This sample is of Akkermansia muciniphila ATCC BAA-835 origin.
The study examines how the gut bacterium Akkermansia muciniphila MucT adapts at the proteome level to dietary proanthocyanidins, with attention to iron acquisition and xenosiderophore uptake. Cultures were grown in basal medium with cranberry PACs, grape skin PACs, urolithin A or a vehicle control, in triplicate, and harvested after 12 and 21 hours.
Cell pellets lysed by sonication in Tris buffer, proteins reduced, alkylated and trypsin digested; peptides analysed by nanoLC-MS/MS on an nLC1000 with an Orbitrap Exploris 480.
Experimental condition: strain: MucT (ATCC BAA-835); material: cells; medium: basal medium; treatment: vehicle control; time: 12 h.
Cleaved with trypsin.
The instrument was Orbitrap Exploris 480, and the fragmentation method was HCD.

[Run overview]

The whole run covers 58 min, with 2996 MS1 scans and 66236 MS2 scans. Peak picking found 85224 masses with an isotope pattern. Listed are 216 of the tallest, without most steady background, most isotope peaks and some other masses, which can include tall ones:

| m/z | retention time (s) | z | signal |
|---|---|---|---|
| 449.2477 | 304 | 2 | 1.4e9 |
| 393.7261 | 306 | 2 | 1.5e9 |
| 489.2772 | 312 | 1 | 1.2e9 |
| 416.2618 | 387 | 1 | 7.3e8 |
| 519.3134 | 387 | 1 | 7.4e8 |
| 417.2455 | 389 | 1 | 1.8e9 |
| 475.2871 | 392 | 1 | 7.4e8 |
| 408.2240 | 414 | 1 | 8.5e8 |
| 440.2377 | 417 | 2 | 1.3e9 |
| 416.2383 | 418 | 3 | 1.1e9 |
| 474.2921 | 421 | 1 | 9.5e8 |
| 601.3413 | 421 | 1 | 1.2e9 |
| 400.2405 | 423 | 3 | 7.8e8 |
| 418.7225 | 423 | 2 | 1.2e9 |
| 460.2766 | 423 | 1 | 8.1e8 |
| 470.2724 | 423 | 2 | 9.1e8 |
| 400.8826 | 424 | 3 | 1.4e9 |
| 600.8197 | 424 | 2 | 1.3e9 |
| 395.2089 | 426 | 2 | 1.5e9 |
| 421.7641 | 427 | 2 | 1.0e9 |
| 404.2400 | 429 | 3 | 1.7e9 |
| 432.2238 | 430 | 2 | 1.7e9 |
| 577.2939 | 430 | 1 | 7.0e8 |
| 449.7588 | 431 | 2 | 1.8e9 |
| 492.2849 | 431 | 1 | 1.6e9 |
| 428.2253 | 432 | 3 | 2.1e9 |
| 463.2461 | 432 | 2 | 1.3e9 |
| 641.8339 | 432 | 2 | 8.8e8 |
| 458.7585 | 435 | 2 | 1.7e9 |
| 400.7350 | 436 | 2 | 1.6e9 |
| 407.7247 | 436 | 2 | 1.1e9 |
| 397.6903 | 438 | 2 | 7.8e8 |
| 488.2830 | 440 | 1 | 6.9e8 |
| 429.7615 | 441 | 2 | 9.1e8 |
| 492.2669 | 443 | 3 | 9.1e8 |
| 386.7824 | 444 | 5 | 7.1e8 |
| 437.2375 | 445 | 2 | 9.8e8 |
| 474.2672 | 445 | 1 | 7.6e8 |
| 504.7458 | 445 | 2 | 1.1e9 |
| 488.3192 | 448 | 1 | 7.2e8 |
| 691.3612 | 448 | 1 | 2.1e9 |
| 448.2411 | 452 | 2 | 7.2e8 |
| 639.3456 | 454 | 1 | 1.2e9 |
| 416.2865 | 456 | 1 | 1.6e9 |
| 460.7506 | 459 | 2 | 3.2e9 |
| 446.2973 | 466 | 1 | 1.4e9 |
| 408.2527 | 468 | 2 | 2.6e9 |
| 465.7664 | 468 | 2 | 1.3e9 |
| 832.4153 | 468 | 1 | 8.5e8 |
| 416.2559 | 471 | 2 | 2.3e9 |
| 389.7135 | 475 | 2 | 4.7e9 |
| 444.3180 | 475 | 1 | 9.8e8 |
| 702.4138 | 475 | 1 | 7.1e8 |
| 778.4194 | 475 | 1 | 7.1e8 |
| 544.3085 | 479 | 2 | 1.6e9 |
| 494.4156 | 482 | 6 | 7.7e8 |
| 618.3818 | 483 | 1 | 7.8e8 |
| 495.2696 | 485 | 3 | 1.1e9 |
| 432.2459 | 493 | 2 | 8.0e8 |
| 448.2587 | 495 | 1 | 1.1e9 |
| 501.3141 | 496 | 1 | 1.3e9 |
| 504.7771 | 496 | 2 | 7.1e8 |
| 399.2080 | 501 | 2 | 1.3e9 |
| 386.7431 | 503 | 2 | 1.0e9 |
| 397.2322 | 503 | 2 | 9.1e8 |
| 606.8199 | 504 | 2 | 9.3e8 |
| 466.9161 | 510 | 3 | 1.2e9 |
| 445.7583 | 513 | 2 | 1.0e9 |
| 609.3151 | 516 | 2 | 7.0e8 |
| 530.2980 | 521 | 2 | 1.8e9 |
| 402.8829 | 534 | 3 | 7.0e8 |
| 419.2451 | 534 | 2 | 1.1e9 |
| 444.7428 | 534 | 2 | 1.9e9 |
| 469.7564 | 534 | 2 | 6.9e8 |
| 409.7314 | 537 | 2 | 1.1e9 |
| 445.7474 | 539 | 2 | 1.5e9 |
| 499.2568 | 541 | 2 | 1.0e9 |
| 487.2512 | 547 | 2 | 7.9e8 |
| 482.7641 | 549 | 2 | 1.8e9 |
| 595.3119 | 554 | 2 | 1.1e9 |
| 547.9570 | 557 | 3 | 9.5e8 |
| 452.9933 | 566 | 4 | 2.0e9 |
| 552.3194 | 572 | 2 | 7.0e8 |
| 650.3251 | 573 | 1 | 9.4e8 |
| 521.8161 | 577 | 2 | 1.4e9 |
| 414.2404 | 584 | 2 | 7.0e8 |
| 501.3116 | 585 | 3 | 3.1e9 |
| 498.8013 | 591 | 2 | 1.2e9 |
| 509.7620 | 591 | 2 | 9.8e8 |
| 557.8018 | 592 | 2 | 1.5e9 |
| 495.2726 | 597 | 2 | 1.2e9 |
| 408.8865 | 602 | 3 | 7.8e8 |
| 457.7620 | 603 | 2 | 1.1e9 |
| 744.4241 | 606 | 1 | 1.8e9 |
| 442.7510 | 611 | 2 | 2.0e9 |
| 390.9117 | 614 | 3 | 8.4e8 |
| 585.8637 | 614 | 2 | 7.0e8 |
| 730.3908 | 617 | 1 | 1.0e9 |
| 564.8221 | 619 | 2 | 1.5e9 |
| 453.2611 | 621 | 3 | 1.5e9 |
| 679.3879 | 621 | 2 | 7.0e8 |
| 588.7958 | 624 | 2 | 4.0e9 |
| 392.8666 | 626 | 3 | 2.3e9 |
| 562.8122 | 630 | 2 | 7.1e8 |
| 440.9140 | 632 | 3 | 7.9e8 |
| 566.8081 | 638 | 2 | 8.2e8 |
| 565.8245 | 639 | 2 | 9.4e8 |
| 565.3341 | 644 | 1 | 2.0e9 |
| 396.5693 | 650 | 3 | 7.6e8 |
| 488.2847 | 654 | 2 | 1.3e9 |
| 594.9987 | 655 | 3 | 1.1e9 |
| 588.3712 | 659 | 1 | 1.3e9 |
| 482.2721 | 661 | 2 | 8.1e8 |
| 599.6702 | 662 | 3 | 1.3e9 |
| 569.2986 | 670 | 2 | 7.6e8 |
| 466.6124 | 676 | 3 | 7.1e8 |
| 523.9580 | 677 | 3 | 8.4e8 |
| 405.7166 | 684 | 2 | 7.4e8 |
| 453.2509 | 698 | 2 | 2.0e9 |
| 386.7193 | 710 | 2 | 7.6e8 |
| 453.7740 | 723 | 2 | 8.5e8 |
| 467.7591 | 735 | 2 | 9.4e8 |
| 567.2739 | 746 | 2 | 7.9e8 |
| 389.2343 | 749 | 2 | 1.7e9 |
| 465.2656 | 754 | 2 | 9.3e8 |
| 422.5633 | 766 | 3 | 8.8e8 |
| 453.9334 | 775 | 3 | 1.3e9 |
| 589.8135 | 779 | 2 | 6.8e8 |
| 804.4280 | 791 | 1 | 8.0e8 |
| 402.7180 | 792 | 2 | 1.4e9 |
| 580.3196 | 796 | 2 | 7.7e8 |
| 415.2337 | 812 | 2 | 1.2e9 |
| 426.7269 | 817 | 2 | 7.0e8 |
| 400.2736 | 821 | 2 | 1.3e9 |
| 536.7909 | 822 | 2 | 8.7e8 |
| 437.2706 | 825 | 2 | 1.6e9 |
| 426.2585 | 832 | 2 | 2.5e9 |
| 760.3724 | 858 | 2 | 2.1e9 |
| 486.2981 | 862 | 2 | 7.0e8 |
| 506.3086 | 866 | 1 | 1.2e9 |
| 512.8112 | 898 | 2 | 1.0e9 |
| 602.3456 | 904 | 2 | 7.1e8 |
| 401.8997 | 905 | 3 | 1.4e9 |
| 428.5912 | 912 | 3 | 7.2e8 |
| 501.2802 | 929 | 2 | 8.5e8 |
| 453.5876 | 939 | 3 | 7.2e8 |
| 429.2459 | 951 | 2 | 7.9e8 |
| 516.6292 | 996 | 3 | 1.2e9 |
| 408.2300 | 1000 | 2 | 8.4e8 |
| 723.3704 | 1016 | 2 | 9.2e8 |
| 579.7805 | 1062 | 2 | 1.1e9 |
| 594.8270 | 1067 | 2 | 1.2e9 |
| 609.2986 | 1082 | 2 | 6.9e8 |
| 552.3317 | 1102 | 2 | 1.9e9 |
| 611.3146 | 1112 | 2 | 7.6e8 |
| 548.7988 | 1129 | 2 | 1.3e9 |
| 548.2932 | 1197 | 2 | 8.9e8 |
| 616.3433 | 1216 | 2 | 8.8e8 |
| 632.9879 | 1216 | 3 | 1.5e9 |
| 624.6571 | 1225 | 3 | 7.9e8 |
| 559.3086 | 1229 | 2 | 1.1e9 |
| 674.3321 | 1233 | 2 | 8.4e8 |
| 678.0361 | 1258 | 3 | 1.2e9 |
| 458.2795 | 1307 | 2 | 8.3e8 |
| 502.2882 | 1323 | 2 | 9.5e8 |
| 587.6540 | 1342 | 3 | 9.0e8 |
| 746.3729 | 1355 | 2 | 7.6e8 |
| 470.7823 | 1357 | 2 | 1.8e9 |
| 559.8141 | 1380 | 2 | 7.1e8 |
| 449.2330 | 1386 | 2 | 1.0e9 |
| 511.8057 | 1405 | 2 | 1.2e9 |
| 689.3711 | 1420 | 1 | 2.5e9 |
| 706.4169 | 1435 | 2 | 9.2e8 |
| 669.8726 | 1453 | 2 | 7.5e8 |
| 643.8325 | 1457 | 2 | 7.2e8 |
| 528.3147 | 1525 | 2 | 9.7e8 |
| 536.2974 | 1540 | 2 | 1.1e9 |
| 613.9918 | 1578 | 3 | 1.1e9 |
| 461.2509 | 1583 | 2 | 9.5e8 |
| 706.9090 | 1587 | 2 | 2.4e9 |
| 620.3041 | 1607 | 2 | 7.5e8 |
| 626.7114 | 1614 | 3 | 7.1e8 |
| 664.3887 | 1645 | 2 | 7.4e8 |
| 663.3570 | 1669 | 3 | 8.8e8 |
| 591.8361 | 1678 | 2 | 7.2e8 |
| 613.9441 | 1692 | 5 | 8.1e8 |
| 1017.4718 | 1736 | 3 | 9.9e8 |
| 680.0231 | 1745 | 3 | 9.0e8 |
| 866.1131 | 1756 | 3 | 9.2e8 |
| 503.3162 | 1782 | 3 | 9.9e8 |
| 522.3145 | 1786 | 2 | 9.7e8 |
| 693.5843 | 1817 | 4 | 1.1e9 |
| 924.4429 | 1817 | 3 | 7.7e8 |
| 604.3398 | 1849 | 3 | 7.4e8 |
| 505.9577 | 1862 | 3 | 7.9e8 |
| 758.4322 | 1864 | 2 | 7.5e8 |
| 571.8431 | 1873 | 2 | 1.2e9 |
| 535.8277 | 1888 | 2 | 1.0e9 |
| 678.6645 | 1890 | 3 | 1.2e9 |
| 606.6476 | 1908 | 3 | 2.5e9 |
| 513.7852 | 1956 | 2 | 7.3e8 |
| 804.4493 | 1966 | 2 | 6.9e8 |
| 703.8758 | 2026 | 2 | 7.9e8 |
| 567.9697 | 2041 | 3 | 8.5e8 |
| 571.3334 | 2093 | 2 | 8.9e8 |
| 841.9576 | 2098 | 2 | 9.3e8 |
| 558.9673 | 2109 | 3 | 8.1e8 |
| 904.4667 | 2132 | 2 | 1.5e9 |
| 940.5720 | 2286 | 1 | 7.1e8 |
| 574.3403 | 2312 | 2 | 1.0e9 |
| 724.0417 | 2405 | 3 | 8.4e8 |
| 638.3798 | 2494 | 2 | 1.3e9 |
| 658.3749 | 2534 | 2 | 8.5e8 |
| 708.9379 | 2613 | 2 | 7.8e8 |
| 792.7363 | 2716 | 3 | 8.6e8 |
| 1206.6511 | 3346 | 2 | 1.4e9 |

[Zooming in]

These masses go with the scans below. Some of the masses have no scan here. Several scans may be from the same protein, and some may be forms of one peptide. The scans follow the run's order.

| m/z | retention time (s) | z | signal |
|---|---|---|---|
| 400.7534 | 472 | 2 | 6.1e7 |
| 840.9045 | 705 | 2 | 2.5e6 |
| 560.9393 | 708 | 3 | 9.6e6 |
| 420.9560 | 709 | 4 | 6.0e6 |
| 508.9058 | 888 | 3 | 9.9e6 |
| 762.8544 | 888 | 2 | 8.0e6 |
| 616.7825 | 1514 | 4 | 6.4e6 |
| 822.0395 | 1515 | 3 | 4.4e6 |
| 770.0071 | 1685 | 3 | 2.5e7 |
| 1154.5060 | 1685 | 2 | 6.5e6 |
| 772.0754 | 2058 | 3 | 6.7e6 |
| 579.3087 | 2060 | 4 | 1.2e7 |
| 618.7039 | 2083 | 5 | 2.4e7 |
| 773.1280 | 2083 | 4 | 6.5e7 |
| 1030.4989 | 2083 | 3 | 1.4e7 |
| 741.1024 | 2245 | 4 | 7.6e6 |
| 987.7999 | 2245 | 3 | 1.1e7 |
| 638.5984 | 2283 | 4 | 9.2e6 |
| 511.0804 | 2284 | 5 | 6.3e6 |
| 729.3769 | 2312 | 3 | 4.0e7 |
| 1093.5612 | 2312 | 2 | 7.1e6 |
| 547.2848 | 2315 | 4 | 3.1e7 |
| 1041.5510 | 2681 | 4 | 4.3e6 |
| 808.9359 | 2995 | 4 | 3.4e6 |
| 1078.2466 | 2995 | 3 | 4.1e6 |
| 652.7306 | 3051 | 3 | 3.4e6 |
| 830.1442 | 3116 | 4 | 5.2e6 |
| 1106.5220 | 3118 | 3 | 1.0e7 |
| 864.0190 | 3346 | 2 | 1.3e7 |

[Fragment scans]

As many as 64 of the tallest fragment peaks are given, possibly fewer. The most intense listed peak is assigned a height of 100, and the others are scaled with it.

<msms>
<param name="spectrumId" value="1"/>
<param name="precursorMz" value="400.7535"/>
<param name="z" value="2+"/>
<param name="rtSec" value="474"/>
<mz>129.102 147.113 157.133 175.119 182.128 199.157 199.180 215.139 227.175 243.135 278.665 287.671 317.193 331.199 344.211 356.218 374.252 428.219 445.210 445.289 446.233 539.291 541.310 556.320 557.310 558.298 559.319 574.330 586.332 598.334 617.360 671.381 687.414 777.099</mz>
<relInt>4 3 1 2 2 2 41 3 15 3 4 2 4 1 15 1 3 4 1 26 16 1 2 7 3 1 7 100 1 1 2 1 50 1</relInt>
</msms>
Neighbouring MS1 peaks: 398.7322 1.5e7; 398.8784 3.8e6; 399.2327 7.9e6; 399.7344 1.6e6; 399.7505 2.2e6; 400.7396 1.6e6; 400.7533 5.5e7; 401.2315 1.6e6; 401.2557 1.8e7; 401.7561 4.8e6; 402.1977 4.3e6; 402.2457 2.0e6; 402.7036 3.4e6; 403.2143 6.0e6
Proposed peptide: ILEAARK
Posterior probability: 0.90
Other candidates: LLEAARK, probability 0.05
The sequence fits with Ile and with Leu.
From: ATPase AAA-2 domain protein (Amuc_0059, B2ULB6)
Fragment ions, assuming the first: 129.10 y1-H2O | 147.11 y1 | 199.18 a2 | 215.14 internal LE-CO | 227.18 b2 | 243.14 internal LE | 278.67 y5-H2O++ | 287.67 y5++ | 344.21 y6++ | 356.22 b3 | 374.25 y3 | 445.29 y4 | 556.32 y5-H2O | 557.31 y5-NH3 | 574.33 y5 | 687.41 y6

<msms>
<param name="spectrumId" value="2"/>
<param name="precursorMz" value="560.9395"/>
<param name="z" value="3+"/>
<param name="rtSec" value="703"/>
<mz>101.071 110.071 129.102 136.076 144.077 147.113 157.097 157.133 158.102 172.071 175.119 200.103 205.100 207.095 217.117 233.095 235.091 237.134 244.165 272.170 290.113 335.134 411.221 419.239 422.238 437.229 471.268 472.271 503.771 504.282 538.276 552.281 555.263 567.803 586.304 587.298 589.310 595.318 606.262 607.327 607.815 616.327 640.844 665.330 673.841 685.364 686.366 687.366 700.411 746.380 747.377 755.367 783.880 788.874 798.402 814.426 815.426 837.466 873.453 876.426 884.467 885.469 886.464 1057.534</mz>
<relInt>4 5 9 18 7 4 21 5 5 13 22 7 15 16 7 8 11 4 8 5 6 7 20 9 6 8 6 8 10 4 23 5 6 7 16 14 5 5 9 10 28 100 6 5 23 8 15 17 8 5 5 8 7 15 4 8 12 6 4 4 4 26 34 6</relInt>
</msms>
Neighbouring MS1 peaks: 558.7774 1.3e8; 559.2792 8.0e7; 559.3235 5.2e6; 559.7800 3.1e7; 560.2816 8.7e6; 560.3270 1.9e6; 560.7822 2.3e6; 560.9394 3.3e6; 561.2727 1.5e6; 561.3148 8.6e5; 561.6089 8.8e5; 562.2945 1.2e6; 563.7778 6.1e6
Proposed peptide: NGYDPQYGARPMRR
Posterior probability: 0.99
From: ATPase AAA-2 domain protein (Amuc_0059, B2ULB6)
Fragment ions: 101.07 immonium Q | 136.08 immonium Y | 144.08 a2 | 172.07 b2 | 175.12 y1 | 335.13 b3 | 422.24 y7++ | 503.77 y8++ | 555.26 parent-NH3+++ | 567.80 y9++ | 607.82 y10-NH3++ | 616.33 y10++ | 665.33 y11-NH3++ | 673.84 y11++ | 755.37 y12++ | 783.88 y13++

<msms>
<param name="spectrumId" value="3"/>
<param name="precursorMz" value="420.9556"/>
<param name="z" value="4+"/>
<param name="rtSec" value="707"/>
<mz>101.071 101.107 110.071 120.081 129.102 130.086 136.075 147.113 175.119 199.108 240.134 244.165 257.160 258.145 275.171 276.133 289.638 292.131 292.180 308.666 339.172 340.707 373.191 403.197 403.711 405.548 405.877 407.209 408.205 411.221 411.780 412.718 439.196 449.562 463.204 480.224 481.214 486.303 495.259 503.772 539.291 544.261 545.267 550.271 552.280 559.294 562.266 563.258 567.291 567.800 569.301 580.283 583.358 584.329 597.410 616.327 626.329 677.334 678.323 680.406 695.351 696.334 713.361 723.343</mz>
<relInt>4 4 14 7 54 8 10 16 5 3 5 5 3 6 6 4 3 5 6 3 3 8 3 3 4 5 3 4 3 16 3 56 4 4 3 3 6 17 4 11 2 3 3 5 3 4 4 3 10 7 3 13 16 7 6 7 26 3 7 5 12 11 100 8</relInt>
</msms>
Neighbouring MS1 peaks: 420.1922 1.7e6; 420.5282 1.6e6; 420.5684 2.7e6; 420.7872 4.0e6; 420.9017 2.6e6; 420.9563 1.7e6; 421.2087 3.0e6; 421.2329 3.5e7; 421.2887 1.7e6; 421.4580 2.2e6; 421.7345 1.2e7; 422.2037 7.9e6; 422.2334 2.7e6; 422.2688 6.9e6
The same neutral mass as scan 2, at another charge and at about the same time. The peaks in common include that scan's y1, y8++, y9++ and y10++.
Proposed peptide: NGYDPQYGARPMRR
Posterior probability: 0.90
From: ATPase AAA-2 domain protein (Amuc_0059, B2ULB6)
Fragment ions: 101.07 immonium Q | 136.08 immonium Y | 175.12 y1 | 411.22 y10+++ | 449.56 y11+++ | 495.26 y8-NH3++ | 503.77 y8++ | 559.29 y9-NH3++ | 567.80 y9++ | 616.33 y10++
Probably mixed in: QSHGAVPPPTLR [z=3] - 481.21 b5 | 486.30 y4 | 580.28 b6 | 583.36 y5 | 677.33 b7 | 680.41 y6

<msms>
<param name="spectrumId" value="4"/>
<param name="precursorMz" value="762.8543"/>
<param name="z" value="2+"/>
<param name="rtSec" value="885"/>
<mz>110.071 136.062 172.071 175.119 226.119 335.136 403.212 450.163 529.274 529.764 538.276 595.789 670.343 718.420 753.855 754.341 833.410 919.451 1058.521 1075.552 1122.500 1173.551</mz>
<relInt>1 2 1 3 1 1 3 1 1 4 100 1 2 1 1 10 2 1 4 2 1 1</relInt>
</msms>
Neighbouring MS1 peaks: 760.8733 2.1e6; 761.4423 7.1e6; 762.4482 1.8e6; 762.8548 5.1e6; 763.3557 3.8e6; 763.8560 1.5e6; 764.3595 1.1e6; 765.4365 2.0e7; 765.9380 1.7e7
Against scan 2, this peptide measures about 156.10 Da lighter. Recurring here: scan 2's b2, b3 and y1. Shifted by that mass, divided by the ion's charge: scan 2's y10++ to 538.28 (y9++ here), y11++ to 595.79 (y10++ here).
Proposed peptide: NGYDPQYGARPMR
Posterior probability: 0.90
From: ATPase AAA-2 domain protein (Amuc_0059, B2ULB6)
Fragment ions: 172.07 b2 | 175.12 y1 | 226.12 internal PQ | 335.14 b3 | 403.21 y3 | 450.16 b4 | 529.76 y9-NH3++ | 538.28 y9++ | 595.79 y10++ | 670.34 y6-NH3 | 753.86 parent-H2O++ | 754.34 parent-NH3++ | 833.41 y7-NH3 | 1058.52 y9-NH3 | 1075.55 y9 | 1122.50 b10 | 1173.55 y10-NH3

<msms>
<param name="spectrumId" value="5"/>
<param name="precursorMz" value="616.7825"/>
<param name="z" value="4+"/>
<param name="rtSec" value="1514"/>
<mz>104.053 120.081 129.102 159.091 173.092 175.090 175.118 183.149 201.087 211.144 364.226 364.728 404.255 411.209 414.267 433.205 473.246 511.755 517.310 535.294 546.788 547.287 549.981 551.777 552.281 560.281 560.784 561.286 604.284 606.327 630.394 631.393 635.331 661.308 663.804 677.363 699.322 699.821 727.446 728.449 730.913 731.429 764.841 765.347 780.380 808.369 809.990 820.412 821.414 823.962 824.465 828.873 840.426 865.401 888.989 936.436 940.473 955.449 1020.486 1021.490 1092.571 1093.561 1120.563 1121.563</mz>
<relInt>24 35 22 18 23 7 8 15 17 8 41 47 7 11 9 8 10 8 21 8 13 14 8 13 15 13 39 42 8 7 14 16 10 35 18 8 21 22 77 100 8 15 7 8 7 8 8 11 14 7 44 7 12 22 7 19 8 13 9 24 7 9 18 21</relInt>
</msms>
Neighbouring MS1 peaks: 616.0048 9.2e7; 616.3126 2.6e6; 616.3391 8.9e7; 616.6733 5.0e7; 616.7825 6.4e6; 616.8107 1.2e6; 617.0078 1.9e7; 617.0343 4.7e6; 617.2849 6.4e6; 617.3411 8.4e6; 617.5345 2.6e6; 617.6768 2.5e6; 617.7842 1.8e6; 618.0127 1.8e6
Proposed peptide: RQSTMGFGAMAADNADYAAMKEK
Posterior probability: 0.99
From: ATPase AAA-2 domain protein (Amuc_0059, B2ULB6)
Fragment ions: 104.05 immonium M | 120.08 immonium F | 129.10 y1-H2O | 404.26 y3 | 433.21 b8++ | 473.25 b4 | 535.29 y4 | 604.28 b5 | 606.33 y5 | 661.31 b6 | 663.80 y12++ | 677.36 y6 | 699.32 y13++ | 699.82 y13++ isotope | 764.84 y14++ | 765.35 y14++ isotope | 780.38 a7 | 808.37 b7 | 828.87 y16++ | 840.43 y7 | 865.40 b8 | 936.44 b9 | 955.45 y8
Probably mixed in: AEWYREGKVPLQTLR [z=3] - 175.12 y1 | 201.09 b2 | 517.31 y4 | 630.39 y5 | 727.45 y6 | 1020.49 b8

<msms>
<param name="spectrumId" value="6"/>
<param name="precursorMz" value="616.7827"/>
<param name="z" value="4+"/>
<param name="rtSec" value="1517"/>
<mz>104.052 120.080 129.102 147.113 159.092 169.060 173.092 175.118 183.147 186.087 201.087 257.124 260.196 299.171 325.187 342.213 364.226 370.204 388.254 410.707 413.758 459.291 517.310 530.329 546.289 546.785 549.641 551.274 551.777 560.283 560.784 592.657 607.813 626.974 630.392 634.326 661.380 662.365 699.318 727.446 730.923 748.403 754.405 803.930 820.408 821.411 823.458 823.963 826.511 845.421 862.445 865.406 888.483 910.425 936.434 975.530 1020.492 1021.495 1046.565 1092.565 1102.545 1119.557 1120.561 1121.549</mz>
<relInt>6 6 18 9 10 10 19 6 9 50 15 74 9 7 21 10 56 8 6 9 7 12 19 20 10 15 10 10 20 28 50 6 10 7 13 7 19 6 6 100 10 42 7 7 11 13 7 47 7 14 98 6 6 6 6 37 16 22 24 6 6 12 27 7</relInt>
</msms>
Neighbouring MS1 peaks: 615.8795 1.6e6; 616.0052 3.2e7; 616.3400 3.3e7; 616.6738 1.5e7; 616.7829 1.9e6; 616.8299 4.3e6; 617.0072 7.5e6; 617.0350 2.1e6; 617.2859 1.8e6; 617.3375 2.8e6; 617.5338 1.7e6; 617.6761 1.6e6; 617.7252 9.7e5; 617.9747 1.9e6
Same precursor as scan 5 and at about the same time. The peaks in common include that scan's b8, b9 and y13++.
Proposed peptide: RQSTMGFGAMAADNADYAAMKEK
Posterior probability: 0.60
From: ATPase AAA-2 domain protein (Amuc_0059, B2ULB6), if the peptide is right
Fragment ions: 104.05 immonium M | 120.08 immonium F | 129.10 y1-H2O | 147.11 y1 | 699.32 y13++ | 865.41 b8 | 936.43 b9
Probably mixed in: ANALNSMAAQIK [z=2] - 186.09 b2 | 257.12 b3 | 260.20 y2 | 388.25 y3 | 459.29 y4 | 530.33 y5 | 748.40 y7 | 862.45 y8 | 975.53 y9 | 1046.57 y10

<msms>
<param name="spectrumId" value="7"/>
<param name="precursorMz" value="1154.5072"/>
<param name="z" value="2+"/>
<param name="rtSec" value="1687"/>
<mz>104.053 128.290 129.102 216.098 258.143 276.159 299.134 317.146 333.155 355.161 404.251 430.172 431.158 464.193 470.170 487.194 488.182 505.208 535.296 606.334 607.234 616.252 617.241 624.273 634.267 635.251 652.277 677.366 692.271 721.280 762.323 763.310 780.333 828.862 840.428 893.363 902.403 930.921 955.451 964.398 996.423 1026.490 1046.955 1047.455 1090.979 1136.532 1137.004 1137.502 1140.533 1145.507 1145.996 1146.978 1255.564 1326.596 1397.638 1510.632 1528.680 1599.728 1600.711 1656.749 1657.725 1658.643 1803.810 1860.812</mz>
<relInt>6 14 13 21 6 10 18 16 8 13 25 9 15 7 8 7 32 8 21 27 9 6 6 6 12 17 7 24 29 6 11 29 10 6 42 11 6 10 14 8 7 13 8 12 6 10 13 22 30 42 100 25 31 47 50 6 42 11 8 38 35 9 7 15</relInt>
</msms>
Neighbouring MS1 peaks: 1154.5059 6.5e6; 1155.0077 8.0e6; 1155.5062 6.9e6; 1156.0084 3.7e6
Compared with scan 5, the neutral mass is about 156.10 Da lighter. Shared peaks include that scan's y3, y4, y5, y6, y7, y8 and y16++. Shifted by that mass: scan 5's b4 to 317.15 (b3 here), b6 to 505.21 (b5 here), b7 to 652.28 (b6 here), b9 to 780.33 (b8 here).
Proposed peptide: QSTMGFGAMAADNADYAAMKEK
Posterior probability: 0.99
From: ATPase AAA-2 domain protein (Amuc_0059, B2ULB6)
Fragment ions: 104.05 immonium M | 129.10 y1-H2O | 216.10 b2 | 258.14 y2-H2O | 276.16 y2 | 299.13 b3-H2O | 317.15 b3 | 333.16 internal GFGA | 404.25 y3 | 430.17 b4-H2O | 431.16 b4-NH3 | 487.19 b5-H2O | 488.18 b5-NH3 | 505.21 b5 | 535.30 y4 | 606.33 y5 | 634.27 b6-H2O | 635.25 b6-NH3 | 652.28 b6 | 677.37 y6 | 692.27 b7-NH3 | 762.32 b8-H2O | 763.31 b8-NH3 | 780.33 b8 | 828.86 y16++ | 840.43 y7 | 893.36 b9-H2O | 902.40 y17++ | 930.92 y18++ | 955.45 y8 | 964.40 b10-H2O | 996.42 y19++ | 1026.49 y9 | 1046.96 y20++ | 1047.46 y20++ isotope | 1140.53 y10 | 1145.51 parent-H2O++ | 1146.00 parent-NH3++ | 1255.56 y11 | 1326.60 y12 | 1397.64 y13 | 1528.68 y14 | 1599.73 y15 | 1656.75 y16 | 1803.81 y17 | 1860.81 y18

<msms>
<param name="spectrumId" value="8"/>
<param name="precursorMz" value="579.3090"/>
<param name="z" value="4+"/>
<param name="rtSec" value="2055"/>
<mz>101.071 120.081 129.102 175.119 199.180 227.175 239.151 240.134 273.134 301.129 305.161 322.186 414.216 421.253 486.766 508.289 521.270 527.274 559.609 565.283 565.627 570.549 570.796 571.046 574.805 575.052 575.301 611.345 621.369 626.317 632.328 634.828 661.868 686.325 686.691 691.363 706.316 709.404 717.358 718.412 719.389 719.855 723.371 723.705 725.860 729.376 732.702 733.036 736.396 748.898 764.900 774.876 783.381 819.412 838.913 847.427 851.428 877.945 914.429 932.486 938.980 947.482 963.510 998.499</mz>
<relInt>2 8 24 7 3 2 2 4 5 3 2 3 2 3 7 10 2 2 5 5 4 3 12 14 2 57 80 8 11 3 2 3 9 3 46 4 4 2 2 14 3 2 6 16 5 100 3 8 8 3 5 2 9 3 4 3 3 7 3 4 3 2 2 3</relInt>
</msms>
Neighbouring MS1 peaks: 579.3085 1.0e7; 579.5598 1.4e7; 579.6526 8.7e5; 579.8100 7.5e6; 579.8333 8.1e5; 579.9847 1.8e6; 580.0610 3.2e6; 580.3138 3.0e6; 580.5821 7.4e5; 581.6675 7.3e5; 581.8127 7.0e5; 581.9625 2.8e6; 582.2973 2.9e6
Proposed peptide: KQFRPEFLNRFDDISVFR
Posterior probability: 0.99
From: ATPase AAA-2 domain protein (Amuc_0059, B2ULB6)
Fragment ions: 101.07 immonium Q | 120.08 b2-H2O++ | 175.12 y1 | 239.15 b2-H2O | 240.13 b2-NH3 | 305.16 y2-NH3 | 322.19 y2 | 421.25 y3 | 508.29 y4 | 565.28 b13+++ | 574.81 parent-H2O++++ | 575.05 parent-NH3++++ | 575.30 parent-NH3++++ isotope | 621.37 y5 | 626.32 y10-NH3++ | 634.83 y10++ | 686.69 y16+++ | 691.36 y11++ | 729.38 y17+++ | 736.40 y6 | 764.90 y12++ | 838.91 b13-NH3++ | 847.43 b13++ | 851.43 y7 | 877.95 y14++ | 938.98 b15-NH3++ | 947.48 b15++ | 998.50 y8

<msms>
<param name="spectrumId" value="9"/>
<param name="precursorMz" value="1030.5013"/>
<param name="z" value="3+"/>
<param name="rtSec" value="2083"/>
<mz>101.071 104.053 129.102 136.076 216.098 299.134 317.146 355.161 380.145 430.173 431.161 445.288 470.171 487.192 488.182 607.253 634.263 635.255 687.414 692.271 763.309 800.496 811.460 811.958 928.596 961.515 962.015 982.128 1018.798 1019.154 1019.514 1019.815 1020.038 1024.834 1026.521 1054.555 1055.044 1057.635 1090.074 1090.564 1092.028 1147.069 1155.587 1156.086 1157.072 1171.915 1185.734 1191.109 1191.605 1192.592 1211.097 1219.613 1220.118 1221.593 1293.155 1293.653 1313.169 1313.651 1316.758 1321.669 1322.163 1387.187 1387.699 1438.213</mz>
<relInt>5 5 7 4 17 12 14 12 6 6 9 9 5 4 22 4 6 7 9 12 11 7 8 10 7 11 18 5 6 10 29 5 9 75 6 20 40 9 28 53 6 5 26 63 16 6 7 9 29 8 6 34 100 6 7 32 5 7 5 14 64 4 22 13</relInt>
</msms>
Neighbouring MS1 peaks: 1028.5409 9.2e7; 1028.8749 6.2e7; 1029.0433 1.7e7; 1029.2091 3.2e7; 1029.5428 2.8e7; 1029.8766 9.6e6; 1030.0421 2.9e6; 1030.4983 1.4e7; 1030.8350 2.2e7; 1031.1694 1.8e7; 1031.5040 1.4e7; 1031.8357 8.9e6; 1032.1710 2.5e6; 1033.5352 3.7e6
Compared with scan 7, the neutral mass is about 781.48 Da heavier. Recurring here: scan 7's b2 and b3. Shifted by that mass, divided by the ion's charge: scan 7's y2 to 1057.64 (y9 here), y3 to 1185.73 (y10 here), y4 to 1316.76 (y11 here), y16++ to 1219.61 (y23++ here), y17++ to 1293.16 (y24++ here).
Proposed peptide: QSTMGFGAMAADNADYAAMKEKILEAARK
Posterior probability: 0.99
From: ATPase AAA-2 domain protein (Amuc_0059, B2ULB6)
Fragment ions: 101.07 a1 | 104.05 immonium M | 129.10 y1-H2O | 136.08 immonium Y | 216.10 b2 | 299.13 b3-H2O | 317.15 b3 | 430.17 b4-H2O | 431.16 b4-NH3 | 445.29 y4 | 487.19 b5-H2O | 488.18 b5-NH3 | 634.26 b6-H2O | 635.26 b6-NH3 | 687.41 y6 | 692.27 b7-NH3 | 763.31 b8-NH3 | 800.50 y7 | 811.46 y14++ | 811.96 y14++ isotope | 928.60 y8 | 961.52 y17++ | 962.02 y17++ isotope | 1024.83 parent-NH3+++ | 1054.56 y19++ | 1057.64 y9 | 1090.07 y20++ | 1147.07 y21-NH3++ | 1155.59 y21++ | 1156.09 y21++ isotope | 1185.73 y10 | 1191.11 y22++ | 1211.10 y23-NH3++ | 1219.61 y23++ | 1293.16 y24++ | 1313.17 y25-NH3++ | 1316.76 y11 | 1321.67 y25++ | 1387.19 y26++

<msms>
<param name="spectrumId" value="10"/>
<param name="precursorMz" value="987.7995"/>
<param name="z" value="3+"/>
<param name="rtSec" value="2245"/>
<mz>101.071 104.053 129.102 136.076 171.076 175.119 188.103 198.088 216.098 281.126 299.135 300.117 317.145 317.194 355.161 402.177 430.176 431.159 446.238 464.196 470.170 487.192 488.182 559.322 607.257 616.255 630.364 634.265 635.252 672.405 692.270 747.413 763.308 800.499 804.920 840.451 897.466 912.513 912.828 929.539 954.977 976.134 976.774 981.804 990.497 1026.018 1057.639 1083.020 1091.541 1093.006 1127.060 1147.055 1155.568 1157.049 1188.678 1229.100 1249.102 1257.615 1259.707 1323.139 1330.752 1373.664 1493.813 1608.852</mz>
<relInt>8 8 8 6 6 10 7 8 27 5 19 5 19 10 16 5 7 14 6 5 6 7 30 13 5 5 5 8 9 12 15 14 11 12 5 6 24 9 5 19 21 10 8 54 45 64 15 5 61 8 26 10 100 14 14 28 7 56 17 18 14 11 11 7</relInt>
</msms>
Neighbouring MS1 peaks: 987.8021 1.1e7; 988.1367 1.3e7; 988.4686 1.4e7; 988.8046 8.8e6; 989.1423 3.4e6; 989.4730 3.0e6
Relative to scan 9, this peptide measures about 128.11 Da lighter. Recurring here: scan 9's b2 and b3. Shifted by that mass: scan 9's y6 to 559.32 (y5 here), y7 to 672.41 (y6 here), y8 to 800.50 (y7 here), y9 to 929.54 (y8 here), y10 to 1057.64 (y9 here).
Proposed peptide: QSTMGFGAMAADNADYAAMKEKILEAAR
Posterior probability: 0.99
From: ATPase AAA-2 domain protein (Amuc_0059, B2ULB6)
Fragment ions: 101.07 a1 | 104.05 immonium M | 136.08 immonium Y | 175.12 y1 | 188.10 a2 | 198.09 b2-H2O | 216.10 b2 | 299.14 b3-H2O | 300.12 b3-NH3 | 317.15 b3 | 317.19 y3 | 430.18 b4-H2O | 431.16 b4-NH3 | 446.24 y4 | 487.19 b5-H2O | 488.18 b5-NH3 | 559.32 y5 | 630.36 y11++ | 634.27 b6-H2O | 635.25 b6-NH3 | 672.41 y6 | 692.27 b7-NH3 | 747.41 y13++ | 763.31 b8-NH3 | 800.50 y7 | 804.92 y14++ | 840.45 y15++ | 897.47 y16++ | 912.51 y8-NH3 | 929.54 y8 | 954.98 y17++ | 981.80 parent-H2O+++ | 990.50 y18++ | 1026.02 y19++ | 1057.64 y9 | 1083.02 y20-NH3++ | 1091.54 y20++ | 1127.06 y21++ | 1147.06 y22-NH3++ | 1155.57 y22++ | 1188.68 y10 | 1229.10 y23++ | 1249.10 y24-NH3++ | 1257.62 y24++ | 1259.71 y11 | 1323.14 y25++ | 1330.75 y12 | 1373.66 y26++ | 1493.81 y13 | 1608.85 y14

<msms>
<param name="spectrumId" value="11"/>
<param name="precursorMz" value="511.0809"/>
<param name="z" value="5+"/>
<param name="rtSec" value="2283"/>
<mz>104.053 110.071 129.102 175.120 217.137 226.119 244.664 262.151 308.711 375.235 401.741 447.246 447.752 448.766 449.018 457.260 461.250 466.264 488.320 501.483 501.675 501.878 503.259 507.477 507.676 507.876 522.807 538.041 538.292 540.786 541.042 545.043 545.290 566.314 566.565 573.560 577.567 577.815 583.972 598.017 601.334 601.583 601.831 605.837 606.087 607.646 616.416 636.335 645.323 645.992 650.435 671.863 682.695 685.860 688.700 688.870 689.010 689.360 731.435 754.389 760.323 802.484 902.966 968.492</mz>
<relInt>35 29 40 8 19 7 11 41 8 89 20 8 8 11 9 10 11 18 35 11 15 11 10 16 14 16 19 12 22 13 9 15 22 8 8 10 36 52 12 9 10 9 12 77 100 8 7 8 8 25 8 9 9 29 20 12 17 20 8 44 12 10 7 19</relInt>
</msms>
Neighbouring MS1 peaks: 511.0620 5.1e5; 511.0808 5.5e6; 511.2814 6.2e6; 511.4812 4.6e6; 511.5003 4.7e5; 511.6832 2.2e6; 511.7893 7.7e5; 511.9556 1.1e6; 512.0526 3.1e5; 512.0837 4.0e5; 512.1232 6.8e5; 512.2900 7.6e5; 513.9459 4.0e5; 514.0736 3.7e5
Proposed peptide: MLERDDLERIVHLEADKLISR
Posterior probability: 0.99
From: ATPase AAA-2 domain protein (Amuc_0059, B2ULB6)
Fragment ions: 104.05 immonium M | 110.07 immonium H | 175.12 y1 | 217.14 a2 | 244.66 y4++ | 262.15 y2 | 308.71 y5++ | 375.24 y3 | 401.74 y7++ | 457.26 y8-H2O++ | 466.26 y8++ | 488.32 y4 | 503.26 b12+++ | 507.48 parent-H2O^5 | 507.68 parent-NH3^5 | 507.88 parent-NH3^5 isotope | 522.81 y9++ | 583.97 b14+++ | 598.02 y15+++ | 607.65 b15+++ | 616.42 y5 | 636.34 b10++ | 645.99 b16+++ | 685.86 b11++ | 688.70 b17+++ | 731.44 y6 | 754.39 b12++ | 760.32 b6 | 802.48 y7 | 968.49 b16++

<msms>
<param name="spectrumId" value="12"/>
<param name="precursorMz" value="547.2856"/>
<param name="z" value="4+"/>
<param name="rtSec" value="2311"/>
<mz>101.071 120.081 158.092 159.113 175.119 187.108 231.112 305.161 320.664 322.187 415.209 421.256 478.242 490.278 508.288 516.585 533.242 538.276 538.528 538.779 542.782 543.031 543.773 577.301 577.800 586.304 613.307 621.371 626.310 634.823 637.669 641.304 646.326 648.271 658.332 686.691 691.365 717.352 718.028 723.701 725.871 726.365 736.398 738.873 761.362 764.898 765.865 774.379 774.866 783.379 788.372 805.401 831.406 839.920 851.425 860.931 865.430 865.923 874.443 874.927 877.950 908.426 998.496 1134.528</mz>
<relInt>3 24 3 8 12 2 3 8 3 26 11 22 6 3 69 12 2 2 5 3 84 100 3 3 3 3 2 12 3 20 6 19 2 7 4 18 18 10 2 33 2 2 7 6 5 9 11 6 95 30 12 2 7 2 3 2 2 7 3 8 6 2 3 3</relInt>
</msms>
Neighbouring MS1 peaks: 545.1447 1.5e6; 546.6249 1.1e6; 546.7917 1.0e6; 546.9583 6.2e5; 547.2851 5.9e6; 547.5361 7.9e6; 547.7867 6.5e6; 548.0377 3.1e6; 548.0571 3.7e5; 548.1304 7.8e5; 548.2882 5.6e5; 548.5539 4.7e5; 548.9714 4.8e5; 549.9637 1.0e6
Relative to scan 8, the neutral mass is about 128.09 Da lighter. Recurring here: scan 8's y6, y7, y8, y10++, y11++, y12++, y14++ and y16+++. Moved by the same mass, divided by the ion's charge: scan 8's b13++ to 783.38 (b12++ here).
Proposed peptide: QFRPEFLNRFDDISVFR
Posterior probability: 0.99
From: ATPase AAA-2 domain protein (Amuc_0059, B2ULB6)
Fragment ions: 101.07 a1 | 120.08 immonium F | 158.09 y1-NH3 | 159.11 internal SV-CO | 175.12 y1 | 187.11 internal SV | 305.16 y2-NH3 | 320.66 b5-H2O++ | 322.19 y2 | 415.21 b3-NH3 | 421.26 y3 | 490.28 y4-H2O | 508.29 y4 | 542.78 parent-H2O++++ | 543.03 parent-NH3++++ | 577.80 y9++ | 586.30 b9-NH3++ | 621.37 y5 | 626.31 y10-NH3++ | 634.82 y10++ | 637.67 y15+++ | 641.30 b5-NH3 | 658.33 b5 | 686.69 y16+++ | 691.37 y11++ | 717.35 b11-NH3++ | 725.87 b11++ | 736.40 y6 | 764.90 y12++ | 774.38 b12-H2O++ | 774.87 b12-NH3++ | 783.38 b12++ | 788.37 b6-NH3 | 805.40 b6 | 831.41 b13-NH3++ | 839.92 b13++ | 851.43 y7 | 874.93 b14-NH3++ | 877.95 y14++ | 998.50 y8

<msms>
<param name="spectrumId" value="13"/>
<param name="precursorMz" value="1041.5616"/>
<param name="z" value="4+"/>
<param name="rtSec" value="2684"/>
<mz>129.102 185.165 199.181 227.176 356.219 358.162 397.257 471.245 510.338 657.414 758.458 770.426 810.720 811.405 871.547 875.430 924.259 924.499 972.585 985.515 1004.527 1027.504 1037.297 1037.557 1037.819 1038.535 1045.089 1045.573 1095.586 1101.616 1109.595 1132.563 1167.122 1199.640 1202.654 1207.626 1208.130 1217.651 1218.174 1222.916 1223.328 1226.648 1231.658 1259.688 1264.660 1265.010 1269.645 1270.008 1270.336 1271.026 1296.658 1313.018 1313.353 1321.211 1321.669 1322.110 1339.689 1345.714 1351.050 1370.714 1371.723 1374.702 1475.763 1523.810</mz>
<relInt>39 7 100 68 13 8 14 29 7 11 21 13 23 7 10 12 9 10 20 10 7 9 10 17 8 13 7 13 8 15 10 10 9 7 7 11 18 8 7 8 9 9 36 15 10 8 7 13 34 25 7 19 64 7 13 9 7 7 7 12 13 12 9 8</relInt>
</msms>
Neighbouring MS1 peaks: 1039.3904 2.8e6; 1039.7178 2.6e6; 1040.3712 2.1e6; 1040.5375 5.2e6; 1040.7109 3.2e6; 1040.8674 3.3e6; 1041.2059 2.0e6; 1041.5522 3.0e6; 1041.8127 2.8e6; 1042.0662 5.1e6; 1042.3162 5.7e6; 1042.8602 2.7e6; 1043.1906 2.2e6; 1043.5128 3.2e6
Proposed peptide: LLEDPLAESLLRGDVKPGDKIEAVETDGTETLTFLHIK
Posterior probability: 0.90
From: ATPase AAA-2 domain protein (Amuc_0059, B2ULB6)
Fragment ions: 129.10 y1-H2O | 199.18 a2 | 227.18 b2 | 356.22 b3 | 358.16 internal LED | 397.26 y3 | 471.25 b4 | 510.34 y4 | 657.41 y5 | 758.46 y6 | 871.55 y7 | 972.59 y8 | 1037.30 parent-NH3++++ | 1101.62 y9 | 1202.65 y10 | 1207.63 y22++ | 1208.13 y22++ isotope | 1231.66 y34+++ | 1259.69 y11 | 1270.01 y35+++ | 1270.34 y35+++ isotope | 1313.02 y36+++ | 1313.35 y36+++ isotope | 1321.21 y24++ | 1339.69 b37+++ | 1374.70 y12 | 1475.76 y13

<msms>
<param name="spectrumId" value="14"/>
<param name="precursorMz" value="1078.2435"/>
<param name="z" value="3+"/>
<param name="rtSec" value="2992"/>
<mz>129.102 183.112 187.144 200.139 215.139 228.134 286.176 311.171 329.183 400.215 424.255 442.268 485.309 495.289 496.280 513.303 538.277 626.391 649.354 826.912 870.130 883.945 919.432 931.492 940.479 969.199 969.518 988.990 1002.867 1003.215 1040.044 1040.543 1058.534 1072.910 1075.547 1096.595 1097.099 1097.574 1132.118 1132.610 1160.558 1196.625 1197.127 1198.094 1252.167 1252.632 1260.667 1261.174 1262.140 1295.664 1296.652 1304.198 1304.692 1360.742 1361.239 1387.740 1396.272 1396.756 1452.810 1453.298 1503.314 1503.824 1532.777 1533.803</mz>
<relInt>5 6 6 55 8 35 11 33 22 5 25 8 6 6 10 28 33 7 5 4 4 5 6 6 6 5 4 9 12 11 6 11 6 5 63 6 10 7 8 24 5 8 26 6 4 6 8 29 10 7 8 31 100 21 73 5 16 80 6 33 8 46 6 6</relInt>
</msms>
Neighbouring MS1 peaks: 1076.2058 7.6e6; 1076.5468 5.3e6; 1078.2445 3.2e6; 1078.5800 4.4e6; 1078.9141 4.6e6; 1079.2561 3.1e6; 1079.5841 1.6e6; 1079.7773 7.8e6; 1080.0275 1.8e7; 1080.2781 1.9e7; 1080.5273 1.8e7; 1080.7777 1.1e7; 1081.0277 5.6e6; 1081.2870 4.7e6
Proposed peptide: NITLALSQEALSLIIKNGYDPQYGARPMR
Posterior probability: 0.90
From: ATPase AAA-2 domain protein (Amuc_0059, B2ULB6)
Fragment ions: 200.14 a2 | 228.13 b2 | 286.18 internal TLA | 311.17 b3-H2O | 329.18 b3 | 424.26 b4-H2O | 442.27 b4 | 485.31 a5 | 495.29 b5-H2O | 496.28 b5-NH3 | 513.30 b5 | 538.28 y9++ | 626.39 b6 | 826.91 y14++ | 1040.04 y18++ | 1040.54 y18++ isotope | 1058.53 y9-NH3 | 1075.55 y9 | 1096.60 y19++ | 1097.10 y19++ isotope | 1132.12 y20++ | 1196.63 y21++ | 1260.67 y22++ | 1295.66 y23-NH3++ | 1387.74 y25-NH3++ | 1503.31 y27++

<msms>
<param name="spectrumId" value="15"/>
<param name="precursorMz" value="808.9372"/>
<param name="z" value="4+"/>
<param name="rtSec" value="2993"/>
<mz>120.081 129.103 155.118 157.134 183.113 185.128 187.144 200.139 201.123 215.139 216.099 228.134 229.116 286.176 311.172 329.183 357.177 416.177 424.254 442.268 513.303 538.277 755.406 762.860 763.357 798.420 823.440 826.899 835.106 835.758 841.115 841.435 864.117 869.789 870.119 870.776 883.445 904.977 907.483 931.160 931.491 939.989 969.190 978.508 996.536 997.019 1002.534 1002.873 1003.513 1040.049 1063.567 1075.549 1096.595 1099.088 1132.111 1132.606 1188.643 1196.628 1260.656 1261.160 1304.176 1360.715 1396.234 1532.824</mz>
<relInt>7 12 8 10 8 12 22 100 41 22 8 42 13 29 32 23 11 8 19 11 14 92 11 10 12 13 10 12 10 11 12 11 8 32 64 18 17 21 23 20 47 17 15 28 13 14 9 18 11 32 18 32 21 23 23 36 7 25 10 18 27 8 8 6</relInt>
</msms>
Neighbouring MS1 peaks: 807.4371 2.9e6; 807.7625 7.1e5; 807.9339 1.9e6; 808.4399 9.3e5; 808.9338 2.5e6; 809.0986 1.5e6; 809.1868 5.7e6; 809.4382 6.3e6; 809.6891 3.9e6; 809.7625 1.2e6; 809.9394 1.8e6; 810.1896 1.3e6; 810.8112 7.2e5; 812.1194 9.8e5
Same neutral mass as scan 14, at another charge and at about the same time. Recurring here: that scan's y9, y9++, y14++, y18++, y19++, y20++, y21++ and y22++.
Proposed peptide: NITLALSQEALSLIIKNGYDPQYGARPMR
Posterior probability: 0.99
From: ATPase AAA-2 domain protein (Amuc_0059, B2ULB6)
Fragment ions: 157.13 internal LA-CO | 183.11 internal LS-H2O | 185.13 internal LA | 187.14 internal IT-CO | 200.14 a2 | 201.12 internal LS | 215.14 internal IT | 216.10 internal SQ | 228.13 b2 | 286.18 internal TLA | 311.17 b3-H2O | 329.18 b3 | 416.18 internal SQEA | 424.25 b4-H2O | 442.27 b4 | 513.30 b5 | 538.28 y9++ | 762.86 y13++ | 763.36 y13++ isotope | 826.90 y14++ | 869.79 y23+++ | 870.12 y23+++ isotope | 883.45 y15++ | 907.48 y24+++ | 931.16 y25+++ | 931.49 y25+++ isotope | 939.99 y16++ | 978.51 y8 | 996.54 y17++ | 1002.53 y27+++ | 1002.87 y27+++ isotope | 1040.05 y18++ | 1075.55 y9 | 1096.60 y19++ | 1132.11 y20++ | 1132.61 y20++ isotope | 1196.63 y21++ | 1260.66 y22++ | 1261.16 y22++ isotope | 1304.18 y23++ | 1360.72 y24++ | 1396.23 y25++

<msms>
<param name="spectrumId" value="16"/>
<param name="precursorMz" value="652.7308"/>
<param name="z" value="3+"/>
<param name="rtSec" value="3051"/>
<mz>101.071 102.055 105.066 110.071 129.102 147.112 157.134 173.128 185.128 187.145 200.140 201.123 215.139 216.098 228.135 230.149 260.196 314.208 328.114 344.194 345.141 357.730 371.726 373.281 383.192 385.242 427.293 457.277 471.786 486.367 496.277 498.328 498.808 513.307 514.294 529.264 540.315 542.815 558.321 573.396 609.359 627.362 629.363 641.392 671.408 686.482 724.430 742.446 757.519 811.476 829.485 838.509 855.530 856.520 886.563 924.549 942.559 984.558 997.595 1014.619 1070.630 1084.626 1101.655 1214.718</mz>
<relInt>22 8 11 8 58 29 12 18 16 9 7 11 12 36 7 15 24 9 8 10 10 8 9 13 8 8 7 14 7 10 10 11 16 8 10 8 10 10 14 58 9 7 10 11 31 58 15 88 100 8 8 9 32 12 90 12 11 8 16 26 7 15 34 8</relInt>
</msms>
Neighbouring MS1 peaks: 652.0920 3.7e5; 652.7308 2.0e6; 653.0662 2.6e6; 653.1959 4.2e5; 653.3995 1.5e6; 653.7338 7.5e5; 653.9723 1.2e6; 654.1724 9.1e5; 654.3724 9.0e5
Proposed peptide: TKNITLALSQEALSLIIK
Posterior probability: 0.99
From: ATPase AAA-2 domain protein (Amuc_0059, B2ULB6)
Fragment ions: 101.07 immonium Q | 102.06 immonium E | 129.10 y1-H2O | 147.11 y1 | 157.13 internal LA-CO | 173.13 internal LS-CO | 185.13 internal LA | 187.15 y3++ | 200.14 internal NI-CO | 201.12 internal LS | 215.14 internal IT | 216.10 internal SQ | 228.14 internal NI | 230.15 b2 | 260.20 y2 | 314.21 internal LSL | 344.19 b3 | 345.14 internal SQE | 371.73 b7++ | 373.28 y3 | 385.24 internal LALS | 427.29 internal LSLI | 457.28 b4 | 471.79 b9++ | 486.37 y4 | 498.81 y9-H2O++ | 540.32 b5-H2O | 542.82 y10-NH3++ | 558.32 b5 | 573.40 y5 | 671.41 b6 | 686.48 y6 | 724.43 b7-H2O | 742.45 b7 | 757.52 y7 | 838.51 b8-NH3 | 855.53 b8 | 886.56 y8 | 924.55 b9-H2O | 942.56 b9 | 997.60 y9-NH3 | 1014.62 y9 | 1070.63 b10 | 1084.63 y10-NH3 | 1101.66 y10 | 1214.72 y11

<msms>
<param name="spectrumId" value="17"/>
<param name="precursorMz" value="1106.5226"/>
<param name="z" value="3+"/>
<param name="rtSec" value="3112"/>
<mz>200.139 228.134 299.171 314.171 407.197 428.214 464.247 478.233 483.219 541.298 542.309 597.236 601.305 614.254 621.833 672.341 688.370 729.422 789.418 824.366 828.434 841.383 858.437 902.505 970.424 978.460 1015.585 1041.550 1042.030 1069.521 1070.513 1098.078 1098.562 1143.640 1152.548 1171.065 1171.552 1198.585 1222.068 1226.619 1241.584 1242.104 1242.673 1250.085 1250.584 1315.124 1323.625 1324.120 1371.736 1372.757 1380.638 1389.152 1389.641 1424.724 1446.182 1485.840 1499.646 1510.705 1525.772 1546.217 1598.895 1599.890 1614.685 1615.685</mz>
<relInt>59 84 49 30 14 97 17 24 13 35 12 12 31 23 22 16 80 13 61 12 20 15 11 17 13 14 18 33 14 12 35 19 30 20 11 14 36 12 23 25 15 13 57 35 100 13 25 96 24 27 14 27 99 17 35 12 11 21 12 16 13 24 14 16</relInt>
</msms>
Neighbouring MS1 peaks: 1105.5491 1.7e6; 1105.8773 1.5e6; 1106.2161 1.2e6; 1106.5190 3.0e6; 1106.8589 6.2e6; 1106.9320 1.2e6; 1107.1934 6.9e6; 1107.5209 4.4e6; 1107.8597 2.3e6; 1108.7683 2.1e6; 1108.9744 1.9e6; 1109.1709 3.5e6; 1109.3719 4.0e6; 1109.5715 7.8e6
Proposed peptide: NLAEIMFGTSDALIQVDMSEYMEKHTTSR
Posterior probability: 0.98
From: ATPase AAA-2 domain protein (Amuc_0059, B2ULB6)
Fragment ions: 200.14 a2 | 228.13 b2 | 299.17 b3 | 314.17 internal LAE | 428.21 b4 | 464.25 y4 | 541.30 b5 | 601.31 y5 | 672.34 b6 | 858.44 y7 | 1152.55 y9 | 1171.07 y20++ | 1241.58 y22-NH3++ | 1250.09 y22++ | 1250.58 b12 | 1315.12 y23-NH3++ | 1323.63 y23++ | 1380.64 y24-NH3++ | 1389.15 y24++ | 1499.65 y12 | 1614.69 y13 | 1615.69 y13 isotope

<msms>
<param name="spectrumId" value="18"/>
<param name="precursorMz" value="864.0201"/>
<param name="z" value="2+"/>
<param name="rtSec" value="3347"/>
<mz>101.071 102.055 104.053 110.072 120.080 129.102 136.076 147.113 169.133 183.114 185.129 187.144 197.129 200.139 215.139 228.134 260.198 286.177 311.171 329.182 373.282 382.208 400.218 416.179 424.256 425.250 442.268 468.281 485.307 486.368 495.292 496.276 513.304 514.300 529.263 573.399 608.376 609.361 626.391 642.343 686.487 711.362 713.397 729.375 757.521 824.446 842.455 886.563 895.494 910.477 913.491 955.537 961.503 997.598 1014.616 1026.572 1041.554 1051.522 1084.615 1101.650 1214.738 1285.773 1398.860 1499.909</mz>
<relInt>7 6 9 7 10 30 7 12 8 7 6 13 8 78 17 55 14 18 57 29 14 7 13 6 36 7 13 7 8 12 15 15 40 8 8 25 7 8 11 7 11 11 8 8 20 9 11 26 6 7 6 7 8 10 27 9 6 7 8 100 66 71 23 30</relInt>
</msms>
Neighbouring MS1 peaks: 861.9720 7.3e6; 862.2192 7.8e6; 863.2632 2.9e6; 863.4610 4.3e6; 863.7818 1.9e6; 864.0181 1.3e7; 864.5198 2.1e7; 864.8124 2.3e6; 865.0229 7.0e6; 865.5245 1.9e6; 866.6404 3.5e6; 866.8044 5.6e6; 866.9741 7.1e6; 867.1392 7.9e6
Against scan 16, the neutral mass is about 229.14 Da lighter. Shared peaks include that scan's y4, y5, y6, y7, y8, y9, y10 and y11. Shifted by that mass: that scan's b4 to 228.13 (b2 here), b5 to 329.18 (b3 here), b6 to 442.27 (b4 here), b7 to 513.30 (b5 here), b8 to 626.39 (b6 here).
Proposed peptide: NITLALSQEALSLIIK
Posterior probability: 0.99
From: ATPase AAA-2 domain protein (Amuc_0059, B2ULB6)
Fragment ions: 101.07 immonium Q | 102.06 immonium E | 129.10 y1-H2O | 147.11 y1 | 185.13 internal LA | 187.14 internal IT-CO | 197.13 internal IT-H2O | 200.14 a2 | 215.14 internal IT | 228.13 b2 | 260.20 y2 | 286.18 internal TLA | 311.17 b3-H2O | 329.18 b3 | 373.28 y3 | 400.22 internal ALSQ | 416.18 internal SQEA | 424.26 b4-H2O | 442.27 b4 | 485.31 a5 | 486.37 y4 | 495.29 b5-H2O | 496.28 b5-NH3 | 513.30 b5 | 573.40 y5 | 608.38 b6-H2O | 609.36 b6-NH3 | 626.39 b6 | 686.49 y6 | 757.52 y7 | 824.45 b8-NH3 | 886.56 y8 | 997.60 y9-NH3 | 1014.62 y9 | 1041.55 b10 | 1101.65 y10 | 1214.74 y11 | 1285.77 y12 | 1398.86 y13 | 1499.91 y14

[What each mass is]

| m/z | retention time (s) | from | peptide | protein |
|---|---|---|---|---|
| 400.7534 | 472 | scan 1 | ILEAARK | ATPase AAA-2 domain protein (B2ULB6) |
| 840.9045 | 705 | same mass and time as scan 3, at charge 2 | NGYDPQYGARPMRR | ATPase AAA-2 domain protein (B2ULB6) |
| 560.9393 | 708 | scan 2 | NGYDPQYGARPMRR | ATPase AAA-2 domain protein (B2ULB6) |
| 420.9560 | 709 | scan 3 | NGYDPQYGARPMRR | ATPase AAA-2 domain protein (B2ULB6) |
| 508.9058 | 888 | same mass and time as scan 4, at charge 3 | NGYDPQYGARPMR | ATPase AAA-2 domain protein (B2ULB6) |
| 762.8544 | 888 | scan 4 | NGYDPQYGARPMR | ATPase AAA-2 domain protein (B2ULB6) |
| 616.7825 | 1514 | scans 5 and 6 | RQSTMGFGAMAADNADYAAMKEK | ATPase AAA-2 domain protein (B2ULB6) |
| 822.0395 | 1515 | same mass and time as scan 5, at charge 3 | RQSTMGFGAMAADNADYAAMKEK | ATPase AAA-2 domain protein (B2ULB6) |
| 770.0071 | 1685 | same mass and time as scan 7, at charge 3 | QSTMGFGAMAADNADYAAMKEK | ATPase AAA-2 domain protein (B2ULB6) |
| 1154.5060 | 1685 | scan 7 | QSTMGFGAMAADNADYAAMKEK | ATPase AAA-2 domain protein (B2ULB6) |
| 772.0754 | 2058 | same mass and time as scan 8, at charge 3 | KQFRPEFLNRFDDISVFR | ATPase AAA-2 domain protein (B2ULB6) |
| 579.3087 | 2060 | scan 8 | KQFRPEFLNRFDDISVFR | ATPase AAA-2 domain protein (B2ULB6) |
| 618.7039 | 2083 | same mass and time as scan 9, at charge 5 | QSTMGFGAMAADNADYAAMKEKILEAARK | ATPase AAA-2 domain protein (B2ULB6) |
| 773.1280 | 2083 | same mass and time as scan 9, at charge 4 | QSTMGFGAMAADNADYAAMKEKILEAARK | ATPase AAA-2 domain protein (B2ULB6) |
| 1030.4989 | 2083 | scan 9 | QSTMGFGAMAADNADYAAMKEKILEAARK | ATPase AAA-2 domain protein (B2ULB6) |
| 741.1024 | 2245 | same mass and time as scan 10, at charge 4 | QSTMGFGAMAADNADYAAMKEKILEAAR | ATPase AAA-2 domain protein (B2ULB6) |
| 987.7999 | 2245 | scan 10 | QSTMGFGAMAADNADYAAMKEKILEAAR | ATPase AAA-2 domain protein (B2ULB6) |
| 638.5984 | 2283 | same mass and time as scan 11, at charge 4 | MLERDDLERIVHLEADKLISR | ATPase AAA-2 domain protein (B2ULB6) |
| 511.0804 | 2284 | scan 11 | MLERDDLERIVHLEADKLISR | ATPase AAA-2 domain protein (B2ULB6) |
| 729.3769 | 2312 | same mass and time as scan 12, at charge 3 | QFRPEFLNRFDDISVFR | ATPase AAA-2 domain protein (B2ULB6) |
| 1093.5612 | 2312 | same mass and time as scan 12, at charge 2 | QFRPEFLNRFDDISVFR | ATPase AAA-2 domain protein (B2ULB6) |
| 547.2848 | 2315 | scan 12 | QFRPEFLNRFDDISVFR | ATPase AAA-2 domain protein (B2ULB6) |
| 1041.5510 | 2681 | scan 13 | LLEDPLAESLLRGDVKPGDKIEAVETDGTETLTFLHIK | ATPase AAA-2 domain protein (B2ULB6) |
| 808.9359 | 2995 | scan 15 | NITLALSQEALSLIIKNGYDPQYGARPMR | ATPase AAA-2 domain protein (B2ULB6) |
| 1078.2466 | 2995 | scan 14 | NITLALSQEALSLIIKNGYDPQYGARPMR | ATPase AAA-2 domain protein (B2ULB6) |
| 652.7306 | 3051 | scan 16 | TKNITLALSQEALSLIIK | ATPase AAA-2 domain protein (B2ULB6) |
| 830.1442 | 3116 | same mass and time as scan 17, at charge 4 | NLAEIMFGTSDALIQVDMSEYMEKHTTSR | ATPase AAA-2 domain protein (B2ULB6) |
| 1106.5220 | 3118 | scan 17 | NLAEIMFGTSDALIQVDMSEYMEKHTTSR | ATPase AAA-2 domain protein (B2ULB6) |
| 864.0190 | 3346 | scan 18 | NITLALSQEALSLIIK | ATPase AAA-2 domain protein (B2ULB6) |

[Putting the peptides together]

- Scans 1, 2, 3, 4, 5, 7, 8, 9, 10, 11, 12, 13, 14, 15, 16, 17 and 18: 15 peptides of ATPase AAA-2 domain protein (Amuc_0059, B2ULB6). These scans cover residues 586-614, 696-763, 766-797 and 802-839 of its 860 residues. Scan 6 may belong here too.